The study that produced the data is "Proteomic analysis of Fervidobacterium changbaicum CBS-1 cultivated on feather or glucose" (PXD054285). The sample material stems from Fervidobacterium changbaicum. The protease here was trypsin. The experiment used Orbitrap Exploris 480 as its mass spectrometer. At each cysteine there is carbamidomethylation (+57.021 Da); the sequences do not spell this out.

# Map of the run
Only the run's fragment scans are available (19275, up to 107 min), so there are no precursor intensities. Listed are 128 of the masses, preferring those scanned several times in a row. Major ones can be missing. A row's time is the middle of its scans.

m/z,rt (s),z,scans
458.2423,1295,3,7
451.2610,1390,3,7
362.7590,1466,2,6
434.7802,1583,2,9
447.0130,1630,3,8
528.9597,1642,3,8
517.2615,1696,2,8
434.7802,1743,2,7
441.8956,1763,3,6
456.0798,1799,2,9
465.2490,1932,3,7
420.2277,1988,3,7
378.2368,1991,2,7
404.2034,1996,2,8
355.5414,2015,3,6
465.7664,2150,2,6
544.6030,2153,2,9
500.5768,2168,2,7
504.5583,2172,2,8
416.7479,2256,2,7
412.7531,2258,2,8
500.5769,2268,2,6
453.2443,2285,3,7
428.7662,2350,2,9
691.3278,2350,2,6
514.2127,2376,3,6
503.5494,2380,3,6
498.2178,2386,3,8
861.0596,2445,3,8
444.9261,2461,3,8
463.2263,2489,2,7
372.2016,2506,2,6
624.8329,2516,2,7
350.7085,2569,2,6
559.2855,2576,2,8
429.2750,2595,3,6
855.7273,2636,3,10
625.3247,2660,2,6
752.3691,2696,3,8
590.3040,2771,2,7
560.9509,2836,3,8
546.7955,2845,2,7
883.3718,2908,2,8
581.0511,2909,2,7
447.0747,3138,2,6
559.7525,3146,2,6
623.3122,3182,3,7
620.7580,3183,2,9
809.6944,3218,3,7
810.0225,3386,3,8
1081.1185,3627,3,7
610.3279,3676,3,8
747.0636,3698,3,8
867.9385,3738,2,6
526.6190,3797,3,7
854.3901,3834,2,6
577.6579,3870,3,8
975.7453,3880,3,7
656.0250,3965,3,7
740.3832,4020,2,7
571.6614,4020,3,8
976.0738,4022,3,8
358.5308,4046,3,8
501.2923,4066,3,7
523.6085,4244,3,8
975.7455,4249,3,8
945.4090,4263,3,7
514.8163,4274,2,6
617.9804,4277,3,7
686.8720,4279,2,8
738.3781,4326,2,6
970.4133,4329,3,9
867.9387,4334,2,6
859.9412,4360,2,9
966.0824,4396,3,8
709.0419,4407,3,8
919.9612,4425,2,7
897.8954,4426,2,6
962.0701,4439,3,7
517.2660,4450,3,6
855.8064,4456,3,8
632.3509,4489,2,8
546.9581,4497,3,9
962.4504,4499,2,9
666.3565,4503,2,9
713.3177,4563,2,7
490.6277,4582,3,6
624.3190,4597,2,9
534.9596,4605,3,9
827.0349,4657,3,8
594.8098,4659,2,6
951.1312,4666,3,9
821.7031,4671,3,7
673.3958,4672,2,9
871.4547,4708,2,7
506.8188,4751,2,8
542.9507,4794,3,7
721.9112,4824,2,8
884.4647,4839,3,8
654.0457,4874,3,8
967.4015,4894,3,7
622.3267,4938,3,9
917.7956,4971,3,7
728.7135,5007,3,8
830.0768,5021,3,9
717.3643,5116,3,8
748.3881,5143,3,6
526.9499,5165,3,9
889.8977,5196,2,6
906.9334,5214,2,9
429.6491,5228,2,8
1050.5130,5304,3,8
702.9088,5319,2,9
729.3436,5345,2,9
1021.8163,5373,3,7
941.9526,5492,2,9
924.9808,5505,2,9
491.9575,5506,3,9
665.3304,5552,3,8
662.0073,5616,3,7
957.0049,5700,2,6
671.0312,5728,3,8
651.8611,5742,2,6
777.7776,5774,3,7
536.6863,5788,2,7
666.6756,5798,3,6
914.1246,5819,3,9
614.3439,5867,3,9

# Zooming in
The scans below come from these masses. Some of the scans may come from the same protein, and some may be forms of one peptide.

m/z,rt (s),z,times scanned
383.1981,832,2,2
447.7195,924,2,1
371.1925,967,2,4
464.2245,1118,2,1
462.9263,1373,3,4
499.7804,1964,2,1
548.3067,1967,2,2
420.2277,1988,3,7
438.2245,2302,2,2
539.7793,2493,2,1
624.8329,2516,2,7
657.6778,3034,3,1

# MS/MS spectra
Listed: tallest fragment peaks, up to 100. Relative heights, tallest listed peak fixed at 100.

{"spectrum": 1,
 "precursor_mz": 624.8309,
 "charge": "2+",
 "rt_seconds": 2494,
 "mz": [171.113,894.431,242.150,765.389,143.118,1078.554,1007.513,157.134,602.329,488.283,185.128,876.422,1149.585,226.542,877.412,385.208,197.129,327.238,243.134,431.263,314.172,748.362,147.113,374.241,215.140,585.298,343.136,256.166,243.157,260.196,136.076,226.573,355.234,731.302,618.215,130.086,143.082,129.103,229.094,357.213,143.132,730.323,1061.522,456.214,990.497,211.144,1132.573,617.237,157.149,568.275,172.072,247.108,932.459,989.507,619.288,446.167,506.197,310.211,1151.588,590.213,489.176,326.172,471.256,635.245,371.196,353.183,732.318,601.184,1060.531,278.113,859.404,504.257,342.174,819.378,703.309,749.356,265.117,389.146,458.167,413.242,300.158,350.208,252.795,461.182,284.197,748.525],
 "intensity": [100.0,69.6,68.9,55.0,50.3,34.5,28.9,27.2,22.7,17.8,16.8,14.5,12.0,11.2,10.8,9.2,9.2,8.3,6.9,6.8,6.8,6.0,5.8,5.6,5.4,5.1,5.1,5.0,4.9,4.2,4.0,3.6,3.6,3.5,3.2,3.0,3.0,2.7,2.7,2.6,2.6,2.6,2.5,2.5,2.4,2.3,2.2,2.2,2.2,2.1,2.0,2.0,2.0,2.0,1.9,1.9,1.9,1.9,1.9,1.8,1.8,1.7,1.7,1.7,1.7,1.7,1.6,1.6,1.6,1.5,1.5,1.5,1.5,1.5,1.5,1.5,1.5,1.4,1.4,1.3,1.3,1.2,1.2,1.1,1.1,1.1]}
Sequences that fit: {"VAALEYNGGNIK": "very high, 99%"}
Peak identities:
- y(1) +K, 147.11
- y(2) +I, 260.20
- y(3) +N, 374.24
- y(4) +G, 431.26
- y(5) +G, 488.28
- y(6) +N, 602.33
- y(7) +Y, 765.39
- y(8) +E, 894.43
- y(9) +L, 1007.51
- y(9)²⁺, 504.26
- y(10) +A, 1078.55
- y(11) +A, 1149.59
- b(2) +VA, 171.11
- b(3) +A, 242.15
- b(4) +L, 355.23
- y(1)-H2O, 129.10
- y(1)-NH3, 130.09
- y(3)-NH3, 357.21
- y(5)-NH3, 471.26
- y(6)-NH3, 585.30
- y(7)-NH3, 748.36
- y(8)-H2O, 876.42
- y(8)-NH3, 877.41
- y(9)-H2O, 989.51
- y(9)-NH3, 990.50
- y(10)-H2O, 1060.53
- y(10)-NH3, 1061.52
- y(11)-NH3, 1132.57
- a(2), 143.12
- a(4), 327.24
- internal AA, 143.08
- internal AL-CO, 157.13
- internal NG, 172.07
- internal AL, 185.13
- internal LE-CO, 215.14
- internal NGG, 229.09
- internal LE, 243.13
- internal AAL, 256.17
- internal YN, 278.11
- internal ALE, 314.17
- internal NGGN, 343.14
- internal AALE, 385.21
- imm(Y), 136.08

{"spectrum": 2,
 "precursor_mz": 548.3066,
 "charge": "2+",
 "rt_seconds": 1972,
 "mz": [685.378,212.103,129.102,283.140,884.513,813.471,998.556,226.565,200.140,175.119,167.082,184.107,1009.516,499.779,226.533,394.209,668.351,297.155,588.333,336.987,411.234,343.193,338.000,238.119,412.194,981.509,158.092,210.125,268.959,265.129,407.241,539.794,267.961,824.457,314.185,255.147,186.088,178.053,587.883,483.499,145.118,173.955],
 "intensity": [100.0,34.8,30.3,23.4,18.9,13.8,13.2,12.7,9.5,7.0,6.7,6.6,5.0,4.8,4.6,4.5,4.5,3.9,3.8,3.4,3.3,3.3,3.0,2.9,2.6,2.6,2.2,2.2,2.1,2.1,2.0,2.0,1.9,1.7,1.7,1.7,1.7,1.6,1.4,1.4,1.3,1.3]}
Sequences that fit: {"PNAKPWQVR": "very high, 99%"}
Peak identities:
- y(1) +R, 175.12
- y(4) +WQV, 588.33
- y(5) +P, 685.38
- y(5)²⁺, 343.19
- y(6) +K, 813.47
- y(6)²⁺, 407.24
- y(7) +A, 884.51
- y(8) +N, 998.56
- y(8)²⁺, 499.78
- b(2) +PN, 212.10
- b(3) +A, 283.14
- b(4) +K, 411.23
- y(1)-NH3, 158.09
- y(5)-NH3, 668.35
- b(3)-H2O, 265.13
- b(4)-NH3, 394.21
- a(2), 184.11
- a(3), 255.15
- precursor-NH3²⁺, 539.79
- internal NA, 186.09
- internal AK, 200.14
- internal NAK, 314.19

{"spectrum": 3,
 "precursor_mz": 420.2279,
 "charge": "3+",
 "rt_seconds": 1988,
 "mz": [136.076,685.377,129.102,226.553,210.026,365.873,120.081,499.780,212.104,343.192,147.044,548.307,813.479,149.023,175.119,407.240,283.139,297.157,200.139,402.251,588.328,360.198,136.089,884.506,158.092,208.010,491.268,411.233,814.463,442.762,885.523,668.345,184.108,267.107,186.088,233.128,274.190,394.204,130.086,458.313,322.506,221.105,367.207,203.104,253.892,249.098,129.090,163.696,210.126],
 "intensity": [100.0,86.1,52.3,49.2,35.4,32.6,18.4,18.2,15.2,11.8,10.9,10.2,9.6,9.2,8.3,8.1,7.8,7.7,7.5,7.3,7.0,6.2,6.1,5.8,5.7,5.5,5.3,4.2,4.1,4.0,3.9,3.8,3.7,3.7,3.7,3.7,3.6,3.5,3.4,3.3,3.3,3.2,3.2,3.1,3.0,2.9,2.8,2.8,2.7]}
Against scan 2, the neutral mass is about 163.06 Da heavier. The peaks in common include that scan's y(1), y(4), y(5), y(5)²⁺, y(6), y(6)²⁺, y(7) and y(8)²⁺.
Sequences that fit: {"YPNAKPWQVR": "very high, 99%"}
Peak identities:
- y(1) +R, 175.12
- y(2) +V, 274.19
- y(3) +Q, 402.25
- y(4) +W, 588.33
- y(5) +P, 685.38
- y(5)²⁺, 343.19
- y(6) +K, 813.48
- y(6)²⁺, 407.24
- y(7) +A, 884.51
- y(7)²⁺, 442.76
- y(8)²⁺ +N, 499.78
- y(9)²⁺ +P, 548.31
- y(9)³⁺, 365.87
- y(1)-NH3, 158.09
- y(5)-NH3, 668.35
- y(8)-NH3²⁺, 491.27
- a(2), 233.13
- internal PN-CO, 184.11
- internal NA, 186.09
- internal AK, 200.14
- internal PN, 212.10
- internal PNA, 283.14
- internal PNAK, 411.23
- imm(Y), 136.08

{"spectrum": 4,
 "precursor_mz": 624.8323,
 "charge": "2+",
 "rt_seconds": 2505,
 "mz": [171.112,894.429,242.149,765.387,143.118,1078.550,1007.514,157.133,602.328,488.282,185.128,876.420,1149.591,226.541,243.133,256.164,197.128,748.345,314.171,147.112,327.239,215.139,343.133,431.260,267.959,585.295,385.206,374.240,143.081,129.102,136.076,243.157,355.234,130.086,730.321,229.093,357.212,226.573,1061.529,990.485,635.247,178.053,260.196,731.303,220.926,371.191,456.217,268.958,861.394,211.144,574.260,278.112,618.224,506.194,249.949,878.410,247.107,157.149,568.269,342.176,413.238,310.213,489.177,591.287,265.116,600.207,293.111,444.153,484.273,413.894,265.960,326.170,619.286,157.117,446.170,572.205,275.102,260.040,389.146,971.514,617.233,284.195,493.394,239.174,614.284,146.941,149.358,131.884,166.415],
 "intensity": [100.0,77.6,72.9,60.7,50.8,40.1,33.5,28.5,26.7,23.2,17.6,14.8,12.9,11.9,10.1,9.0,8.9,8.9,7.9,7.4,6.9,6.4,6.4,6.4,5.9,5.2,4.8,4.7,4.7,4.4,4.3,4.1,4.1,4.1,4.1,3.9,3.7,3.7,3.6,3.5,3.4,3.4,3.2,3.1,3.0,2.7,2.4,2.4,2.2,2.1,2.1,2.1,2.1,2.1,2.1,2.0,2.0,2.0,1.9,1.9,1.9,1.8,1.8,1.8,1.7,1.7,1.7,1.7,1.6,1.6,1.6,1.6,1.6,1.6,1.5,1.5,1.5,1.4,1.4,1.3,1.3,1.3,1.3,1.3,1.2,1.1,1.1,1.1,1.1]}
The same precursor as scan 1 and at about the same time. Shared peaks include scan 1's y(4), y(5), y(6), y(7), y(8), y(9), y(10) and y(11).
Sequences that fit: {"VAALEYNGGNIK": "very high, 99%"}
Peak identities:
- y(1) +K, 147.11
- y(2) +I, 260.20
- y(3) +N, 374.24
- y(4) +G, 431.26
- y(5) +G, 488.28
- y(6) +N, 602.33
- y(7) +Y, 765.39
- y(8) +E, 894.43
- y(9) +L, 1007.51
- y(10) +A, 1078.55
- y(11) +A, 1149.59
- b(2) +VA, 171.11
- b(3) +A, 242.15
- b(4) +L, 355.23
- b(5) +E, 484.27
- y(1)-H2O, 129.10
- y(1)-NH3, 130.09
- y(3)-NH3, 357.21
- y(6)-NH3, 585.30
- y(8)-H2O, 876.42
- y(9)-NH3, 990.49
- y(10)-NH3, 1061.53
- a(2), 143.12
- a(4), 327.24
- internal AA, 143.08
- internal AL-CO, 157.13
- internal AL, 185.13
- internal LE-CO, 215.14
- internal NGG, 229.09
- internal LE, 243.13
- internal AAL, 256.16
- internal EY-CO, 265.12
- internal EY-H2O, 275.10
- internal YN, 278.11
- internal EY, 293.11
- internal ALE, 314.17
- internal GGNI, 342.18
- internal NGGN, 343.13
- internal AALE, 385.21
- imm(Y), 136.08

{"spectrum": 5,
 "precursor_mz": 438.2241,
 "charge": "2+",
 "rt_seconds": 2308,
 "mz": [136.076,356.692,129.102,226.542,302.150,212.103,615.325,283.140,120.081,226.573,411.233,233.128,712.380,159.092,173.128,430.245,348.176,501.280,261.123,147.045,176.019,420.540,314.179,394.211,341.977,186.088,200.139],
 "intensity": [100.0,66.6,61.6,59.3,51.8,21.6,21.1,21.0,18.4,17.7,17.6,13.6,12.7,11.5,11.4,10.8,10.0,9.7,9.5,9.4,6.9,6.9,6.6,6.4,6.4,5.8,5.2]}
Compared with scan 3, this peptide measures about 383.23 Da lighter. Moved by the same mass, divided by the ion's charge: scan 3's y(5) to 302.15 (y(2) here), y(6) to 430.25 (y(3) here), y(7) to 501.28 (y(4) here), y(9)²⁺ to 356.69 (y(6)²⁺ here).
Sequences that fit: {"YPNAKPW": "very high, 99%"}
Peak identities:
- y(2) +PW, 302.15
- y(3) +K, 430.25
- y(4) +A, 501.28
- y(5) +N, 615.33
- y(6) +P, 712.38
- y(6)²⁺, 356.69
- b(2) +YP, 261.12
- y(6)-NH3²⁺, 348.18
- a(2), 233.13
- internal NA, 186.09
- internal AK, 200.14
- internal PN, 212.10
- internal PNA, 283.14
- internal NAK, 314.18
- internal PNAK, 411.23
- imm(Y), 136.08
- imm(W), 159.09

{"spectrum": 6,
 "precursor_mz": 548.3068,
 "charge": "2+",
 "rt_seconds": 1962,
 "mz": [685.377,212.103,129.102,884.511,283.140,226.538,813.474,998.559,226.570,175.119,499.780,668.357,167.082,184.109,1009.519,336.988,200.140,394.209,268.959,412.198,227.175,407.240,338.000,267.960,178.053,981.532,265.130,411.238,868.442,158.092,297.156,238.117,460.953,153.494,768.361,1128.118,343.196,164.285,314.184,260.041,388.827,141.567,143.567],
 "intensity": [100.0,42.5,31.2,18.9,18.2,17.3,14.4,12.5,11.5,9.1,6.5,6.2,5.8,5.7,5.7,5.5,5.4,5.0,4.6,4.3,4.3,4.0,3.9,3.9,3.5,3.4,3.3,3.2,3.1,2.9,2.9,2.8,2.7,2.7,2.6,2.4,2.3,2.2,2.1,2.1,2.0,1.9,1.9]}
The same precursor as scan 2 and at about the same time. Shared peaks include scan 2's y(1), y(5), y(5)²⁺, y(6), y(6)²⁺, y(7), y(8) and y(8)²⁺.
Sequences that fit: {"PNAKPWQVR": "very high, 99%"}
Peak identities:
- y(1) +R, 175.12
- y(5), 685.38
- y(5)²⁺, 343.20
- y(6) +K, 813.47
- y(6)²⁺, 407.24
- y(7) +A, 884.51
- y(8) +N, 998.56
- y(8)²⁺, 499.78
- b(2) +PN, 212.10
- b(3) +A, 283.14
- b(4) +K, 411.24
- y(1)-NH3, 158.09
- y(5)-NH3, 668.36
- y(8)-NH3, 981.53
- b(3)-H2O, 265.13
- b(4)-NH3, 394.21
- a(2), 184.11
- internal AK, 200.14
- internal NAK, 314.18
- internal PWQ, 412.20

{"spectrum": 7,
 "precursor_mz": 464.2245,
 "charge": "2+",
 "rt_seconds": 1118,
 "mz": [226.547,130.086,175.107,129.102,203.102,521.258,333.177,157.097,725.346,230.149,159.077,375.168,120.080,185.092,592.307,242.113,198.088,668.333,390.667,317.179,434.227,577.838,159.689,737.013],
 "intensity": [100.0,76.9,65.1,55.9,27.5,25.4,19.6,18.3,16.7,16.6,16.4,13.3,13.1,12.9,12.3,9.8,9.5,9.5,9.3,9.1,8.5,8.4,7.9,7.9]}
Sequences that fit: {"TTGFSTKAD": "very high, 99%"}
Peak identities:
- y(3) +KAD, 333.18
- y(4) +T, 434.23
- y(5) +S, 521.26
- y(6) +F, 668.33
- y(7) +G, 725.35
- b(2) +TT, 203.10
- b(2)-H2O, 185.09
- b(3)-H2O, 242.11
- a(2), 175.11
- imm(F), 120.08

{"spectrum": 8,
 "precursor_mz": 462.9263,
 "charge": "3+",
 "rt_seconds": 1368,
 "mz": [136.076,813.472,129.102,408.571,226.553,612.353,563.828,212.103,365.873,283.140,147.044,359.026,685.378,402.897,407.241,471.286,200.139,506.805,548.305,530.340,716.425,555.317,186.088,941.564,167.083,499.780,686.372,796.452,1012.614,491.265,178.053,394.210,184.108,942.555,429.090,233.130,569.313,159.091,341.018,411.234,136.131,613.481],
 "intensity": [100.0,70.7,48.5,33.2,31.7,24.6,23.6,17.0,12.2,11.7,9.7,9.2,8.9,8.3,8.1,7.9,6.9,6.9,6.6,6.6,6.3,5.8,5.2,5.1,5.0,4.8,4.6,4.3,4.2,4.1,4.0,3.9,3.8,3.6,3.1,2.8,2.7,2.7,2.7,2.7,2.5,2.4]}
Against scan 3, this peptide measures about 128.10 Da heavier. Shifted by that mass, divided by the ion's charge: that scan's y(3) to 530.34 (y(4) here), y(4) to 716.43 (y(5) here), y(5) to 813.47 (y(6) here), y(5)²⁺ to 407.24 (y(6)²⁺ here), y(6) to 941.56 (y(7) here).
Sequences that fit: {"YPNAKPWQVRK": "very high, 99%"}
Peak identities:
- y(4), 530.34
- y(5) +W, 716.43
- y(6) +P, 813.47
- y(6)²⁺, 407.24
- y(7) +K, 941.56
- y(7)²⁺, 471.29
- y(8)²⁺ +A, 506.81
- y(9)²⁺ +N, 563.83
- y(10)²⁺ +P, 612.35
- y(10)³⁺, 408.57
- y(1)-H2O, 129.10
- y(6)-NH3, 796.45
- y(9)-NH3²⁺, 555.32
- a(2), 233.13
- internal PN-CO, 184.11
- internal NA, 186.09
- internal AK, 200.14
- internal PN, 212.10
- internal PNA, 283.14
- internal PNAK, 411.23
- imm(Y), 136.08
- imm(W), 159.09

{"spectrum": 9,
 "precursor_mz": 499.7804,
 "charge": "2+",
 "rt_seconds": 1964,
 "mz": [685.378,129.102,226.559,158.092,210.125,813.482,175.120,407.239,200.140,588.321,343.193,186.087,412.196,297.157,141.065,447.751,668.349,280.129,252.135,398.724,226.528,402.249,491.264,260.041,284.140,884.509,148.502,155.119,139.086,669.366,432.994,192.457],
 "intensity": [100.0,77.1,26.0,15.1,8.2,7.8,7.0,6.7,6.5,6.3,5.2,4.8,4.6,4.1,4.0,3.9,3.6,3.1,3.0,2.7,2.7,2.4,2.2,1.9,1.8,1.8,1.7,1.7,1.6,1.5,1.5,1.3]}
Against scan 2, the neutral mass is about 97.05 Da lighter. Recurring here: scan 2's y(1), y(4), y(5), y(5)²⁺, y(6), y(6)²⁺ and y(7). Shifted by that mass: scan 2's b(3) to 186.09 (b(2) here).
Sequences that fit: {"NAKPWQVR": "very high, 99%"}
Peak identities:
- y(1) +R, 175.12
- y(3) +QV, 402.25
- y(4) +W, 588.32
- y(5) +P, 685.38
- y(5)²⁺, 343.19
- y(6) +K, 813.48
- y(6)²⁺, 407.24
- y(7) +A, 884.51
- b(2) +NA, 186.09
- y(5)-NH3, 668.35
- y(6)-NH3²⁺, 398.72
- b(3)-NH3, 297.16
- a(2), 158.09
- precursor-NH3²⁺, 491.26
- internal AK, 200.14
- internal PW, 284.14
- internal PWQ, 412.20

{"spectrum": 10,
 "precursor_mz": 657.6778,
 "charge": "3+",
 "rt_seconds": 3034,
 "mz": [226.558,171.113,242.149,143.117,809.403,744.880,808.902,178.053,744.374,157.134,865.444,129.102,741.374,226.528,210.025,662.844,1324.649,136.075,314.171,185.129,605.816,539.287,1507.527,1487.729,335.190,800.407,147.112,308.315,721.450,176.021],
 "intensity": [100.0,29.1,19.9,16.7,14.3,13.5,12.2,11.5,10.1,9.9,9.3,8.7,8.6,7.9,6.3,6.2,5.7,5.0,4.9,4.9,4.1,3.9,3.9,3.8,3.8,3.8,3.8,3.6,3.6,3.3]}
Compared with scan 4, the neutral mass is about 722.36 Da heavier. Recurring here: that scan's b(2), b(3) and y(1). Shifted by that mass: scan 4's y(7) to 1487.73 (y(14) here).
Sequences that fit: {"VAALEYNGGNIKTTGFSTK": "very high, 99%"}
Peak identities:
- y(1) +K, 147.11
- y(3) +ST, 335.19
- y(5) +GF, 539.29
- y(7) +TT, 741.37
- y(12)²⁺, 605.82
- y(13)²⁺ +N, 662.84
- y(14) +Y, 1487.73
- y(14)²⁺, 744.37
- y(15)²⁺ +E, 808.90
- y(16)²⁺ +L, 865.44
- b(2) +VA, 171.11
- b(3) +A, 242.15
- y(1)-H2O, 129.10
- b(8)-H2O, 800.41
- a(2), 143.12
- internal AL-CO, 157.13
- internal AL, 185.13
- internal ALE, 314.17
- imm(Y), 136.08
- y(14)²⁺ isotope, 744.88
- y(15)²⁺ isotope, 809.40

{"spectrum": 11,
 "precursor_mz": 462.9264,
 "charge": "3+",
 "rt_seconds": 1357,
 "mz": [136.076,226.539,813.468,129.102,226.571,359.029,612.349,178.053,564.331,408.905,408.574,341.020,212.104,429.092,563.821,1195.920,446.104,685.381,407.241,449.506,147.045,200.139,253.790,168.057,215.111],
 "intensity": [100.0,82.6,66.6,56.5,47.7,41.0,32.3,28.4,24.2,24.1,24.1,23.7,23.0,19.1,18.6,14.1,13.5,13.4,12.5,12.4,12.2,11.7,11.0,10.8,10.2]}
Same precursor as scan 8 and at about the same time. Recurring here: scan 8's y(6), y(6)²⁺, y(9)²⁺, y(10)²⁺ and y(10)³⁺.
Sequences that fit: {"YPNAKPWQVRK": "high, 90%"}
Peak identities:
- y(6), 813.47
- y(6)²⁺, 407.24
- y(9)²⁺ +NAK, 563.82
- y(10)²⁺ +P, 612.35
- y(10)³⁺, 408.57
- y(1)-H2O, 129.10
- imm(Y), 136.08
- y(10)³⁺ isotope, 408.91

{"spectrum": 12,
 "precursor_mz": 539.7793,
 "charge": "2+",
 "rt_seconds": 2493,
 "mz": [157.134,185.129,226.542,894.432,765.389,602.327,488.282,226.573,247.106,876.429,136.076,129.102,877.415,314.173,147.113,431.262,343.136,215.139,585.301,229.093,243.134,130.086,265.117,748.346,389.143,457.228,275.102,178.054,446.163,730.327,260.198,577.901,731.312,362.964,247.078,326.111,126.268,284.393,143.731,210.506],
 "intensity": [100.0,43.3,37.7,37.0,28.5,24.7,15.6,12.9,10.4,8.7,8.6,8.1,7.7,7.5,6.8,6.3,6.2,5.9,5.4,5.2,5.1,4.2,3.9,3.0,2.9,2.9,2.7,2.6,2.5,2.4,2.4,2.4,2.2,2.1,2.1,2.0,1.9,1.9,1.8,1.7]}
Relative to scan 1, the neutral mass is about 170.10 Da lighter. Recurring here: scan 1's y(1), y(2), y(4), y(5), y(6), y(7) and y(8). Shifted by that mass: scan 1's b(4) to 185.13 (b(2) here).
Sequences that fit: {"ALEYNGGNIK": "very high, 99%"}
Peak identities:
- y(1) +K, 147.11
- y(2) +I, 260.20
- y(4) +GN, 431.26
- y(5) +G, 488.28
- y(6) +N, 602.33
- y(7) +Y, 765.39
- y(8) +E, 894.43
- b(2) +AL, 185.13
- b(3) +E, 314.17
- y(1)-H2O, 129.10
- y(1)-NH3, 130.09
- y(6)-NH3, 585.30
- y(8)-H2O, 876.43
- y(8)-NH3, 877.42
- a(2), 157.13
- internal LE-CO, 215.14
- internal NGG, 229.09
- internal LE, 243.13
- internal NGGN, 343.14
- imm(Y), 136.08

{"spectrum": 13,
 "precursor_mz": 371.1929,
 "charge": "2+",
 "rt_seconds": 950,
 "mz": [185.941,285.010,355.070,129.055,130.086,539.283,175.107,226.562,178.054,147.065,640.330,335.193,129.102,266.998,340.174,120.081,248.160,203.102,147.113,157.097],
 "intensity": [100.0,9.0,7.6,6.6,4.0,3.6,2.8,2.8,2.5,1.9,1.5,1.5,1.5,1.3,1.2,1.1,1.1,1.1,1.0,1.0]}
Against scan 7, the neutral mass is about 186.06 Da lighter. The peaks in common include scan 7's b(2). Shifted by that mass: that scan's y(3) to 147.11 (y(1) here), y(4) to 248.16 (y(2) here), y(5) to 335.19 (y(3) here), y(7) to 539.28 (y(5) here).
Sequences that fit: {"TTGFSTK": "high, 90%"}
Peak identities:
- y(1) +K, 147.11
- y(2) +T, 248.16
- y(3) +S, 335.19
- y(5) +GF, 539.28
- y(6) +T, 640.33
- b(2) +TT, 203.10
- y(1)-H2O, 129.10
- y(1)-NH3, 130.09
- a(2), 175.11
- imm(F), 120.08

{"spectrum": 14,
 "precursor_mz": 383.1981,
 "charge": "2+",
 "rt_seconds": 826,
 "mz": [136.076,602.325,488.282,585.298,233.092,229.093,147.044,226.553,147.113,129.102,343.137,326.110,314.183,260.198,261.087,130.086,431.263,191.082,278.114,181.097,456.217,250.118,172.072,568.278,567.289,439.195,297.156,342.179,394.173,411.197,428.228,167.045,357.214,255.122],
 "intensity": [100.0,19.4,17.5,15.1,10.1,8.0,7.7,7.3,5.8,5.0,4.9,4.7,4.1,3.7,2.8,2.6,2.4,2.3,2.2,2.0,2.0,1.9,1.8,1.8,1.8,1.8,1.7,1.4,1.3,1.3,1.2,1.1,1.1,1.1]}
Compared with scan 12, the neutral mass is about 313.16 Da lighter. Recurring here: scan 12's y(1), y(2), y(4), y(5) and y(6).
Sequences that fit: {"YNGGNIK": "very high, 99%"}
Peak identities:
- y(1) +K, 147.11
- y(2) +I, 260.20
- y(4) +GN, 431.26
- y(5) +G, 488.28
- y(6) +N, 602.33
- b(2) +YN, 278.11
- y(1)-H2O, 129.10
- y(1)-NH3, 130.09
- y(3)-NH3, 357.21
- y(6)-NH3, 585.30
- b(2)-NH3, 261.09
- a(2), 250.12
- internal NG, 172.07
- internal NGG, 229.09
- internal GGNI, 342.18
- internal NGGN, 343.14
- imm(Y), 136.08

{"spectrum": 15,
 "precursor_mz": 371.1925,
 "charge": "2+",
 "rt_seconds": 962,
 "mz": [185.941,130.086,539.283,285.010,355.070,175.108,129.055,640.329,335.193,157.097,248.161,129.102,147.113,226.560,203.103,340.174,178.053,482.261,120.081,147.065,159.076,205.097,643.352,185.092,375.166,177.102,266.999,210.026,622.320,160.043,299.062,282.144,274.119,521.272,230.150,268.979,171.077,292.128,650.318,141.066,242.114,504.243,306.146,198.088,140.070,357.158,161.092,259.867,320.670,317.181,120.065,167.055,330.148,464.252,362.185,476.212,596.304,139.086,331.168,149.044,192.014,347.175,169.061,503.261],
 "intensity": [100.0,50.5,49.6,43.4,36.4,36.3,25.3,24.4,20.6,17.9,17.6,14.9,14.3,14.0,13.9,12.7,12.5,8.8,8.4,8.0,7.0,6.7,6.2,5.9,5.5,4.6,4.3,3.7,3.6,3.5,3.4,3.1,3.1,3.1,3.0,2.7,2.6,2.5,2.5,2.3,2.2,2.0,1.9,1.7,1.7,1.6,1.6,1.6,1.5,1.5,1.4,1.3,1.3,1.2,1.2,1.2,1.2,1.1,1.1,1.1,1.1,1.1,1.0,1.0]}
The same precursor as scan 13 and at about the same time. Recurring here: that scan's b(2), y(1), y(2), y(3), y(5) and y(6).
Sequences that fit: {"TTGFSTK": "very high, 99%"}
Peak identities:
- y(1) +K, 147.11
- y(2) +T, 248.16
- y(3) +S, 335.19
- y(4) +F, 482.26
- y(5) +G, 539.28
- y(6) +T, 640.33
- y(6)²⁺, 320.67
- b(2) +TT, 203.10
- y(1)-H2O, 129.10
- y(1)-NH3, 130.09
- y(2)-H2O, 230.15
- y(3)-H2O, 317.18
- y(4)-H2O, 464.25
- y(5)-H2O, 521.27
- y(6)-H2O, 622.32
- b(2)-H2O, 185.09
- b(3)-H2O, 242.11
- b(5)-H2O, 476.21
- a(2), 175.11
- precursor-H2O²⁺, 362.19
- internal TG-H2O, 141.07
- internal TG, 159.08
- internal GF-CO, 177.10
- internal GF, 205.10
- internal GFS-H2O, 274.12
- internal GFS, 292.13
- internal TGF, 306.15
- imm(F), 120.08

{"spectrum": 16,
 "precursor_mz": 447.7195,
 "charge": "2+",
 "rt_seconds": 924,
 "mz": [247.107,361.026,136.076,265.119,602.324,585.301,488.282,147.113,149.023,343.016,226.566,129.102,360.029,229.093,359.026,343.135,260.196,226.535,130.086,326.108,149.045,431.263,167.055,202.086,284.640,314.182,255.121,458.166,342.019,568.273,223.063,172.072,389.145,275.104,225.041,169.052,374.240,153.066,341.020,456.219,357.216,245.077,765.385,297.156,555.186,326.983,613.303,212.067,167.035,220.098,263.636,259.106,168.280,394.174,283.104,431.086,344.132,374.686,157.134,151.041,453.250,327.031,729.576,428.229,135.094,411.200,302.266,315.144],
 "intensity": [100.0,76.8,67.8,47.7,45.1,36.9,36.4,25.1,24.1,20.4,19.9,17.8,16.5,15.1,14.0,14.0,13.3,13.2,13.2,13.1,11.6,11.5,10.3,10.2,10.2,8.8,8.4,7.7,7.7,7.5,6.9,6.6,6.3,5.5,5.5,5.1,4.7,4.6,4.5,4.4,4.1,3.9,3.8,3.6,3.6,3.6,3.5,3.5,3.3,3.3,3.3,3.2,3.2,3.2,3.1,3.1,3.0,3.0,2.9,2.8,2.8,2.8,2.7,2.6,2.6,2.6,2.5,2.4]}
Compared with scan 14, this peptide measures about 129.04 Da heavier. The peaks in common include that scan's y(1), y(2), y(4), y(5) and y(6).
Sequences that fit: {"EYNGGNIK": "very high, 99%"}
Peak identities:
- y(1) +K, 147.11
- y(2) +I, 260.20
- y(3) +N, 374.24
- y(4) +G, 431.26
- y(5) +G, 488.28
- y(6) +N, 602.32
- y(7) +Y, 765.39
- y(1)-H2O, 129.10
- y(1)-NH3, 130.09
- y(3)-NH3, 357.22
- y(6)-NH3, 585.30
- y(7)-NH3²⁺, 374.69
- b(2)-H2O, 275.10
- b(3)-H2O, 389.15
- a(2), 265.12
- internal NGG, 229.09
- internal NGGN, 343.14
- imm(Y), 136.08

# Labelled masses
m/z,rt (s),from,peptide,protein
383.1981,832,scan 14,YNGGNIK,Peptidase S8 (A0ABX5QRB4)
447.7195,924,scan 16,EYNGGNIK,Peptidase S8 (A0ABX5QRB4)
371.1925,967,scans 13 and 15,TTGFSTK,Peptidase S8 (A0ABX5QRB4)
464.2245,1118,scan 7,TTGFSTKAD,Peptidase S8 (A0ABX5QRB4)
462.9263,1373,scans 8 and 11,YPNAKPWQVRK,Peptidase S8 (A0ABX5QRB4)
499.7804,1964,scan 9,NAKPWQVR,Peptidase S8 (A0ABX5QRB4)
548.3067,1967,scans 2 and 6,PNAKPWQVR,Peptidase S8 (A0ABX5QRB4)
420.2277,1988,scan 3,YPNAKPWQVR,Peptidase S8 (A0ABX5QRB4)
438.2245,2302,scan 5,YPNAKPW,Peptidase S8 (A0ABX5QRB4)
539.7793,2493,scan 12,ALEYNGGNIK,Peptidase S8 (A0ABX5QRB4)
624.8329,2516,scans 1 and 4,VAALEYNGGNIK,Peptidase S8 (A0ABX5QRB4)
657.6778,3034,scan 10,VAALEYNGGNIKTTGFSTK,Peptidase S8 (A0ABX5QRB4)

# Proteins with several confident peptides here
- Scans 1, 2, 3, 4, 5, 6, 7, 8, 9, 10, 11, 12, 13, 14, 15 and 16: 12 peptides of Peptidase S8 (CBS1_04240, A0ABX5QRB4). These scans cover residues 339-359 and 420-430 of its 686 residues.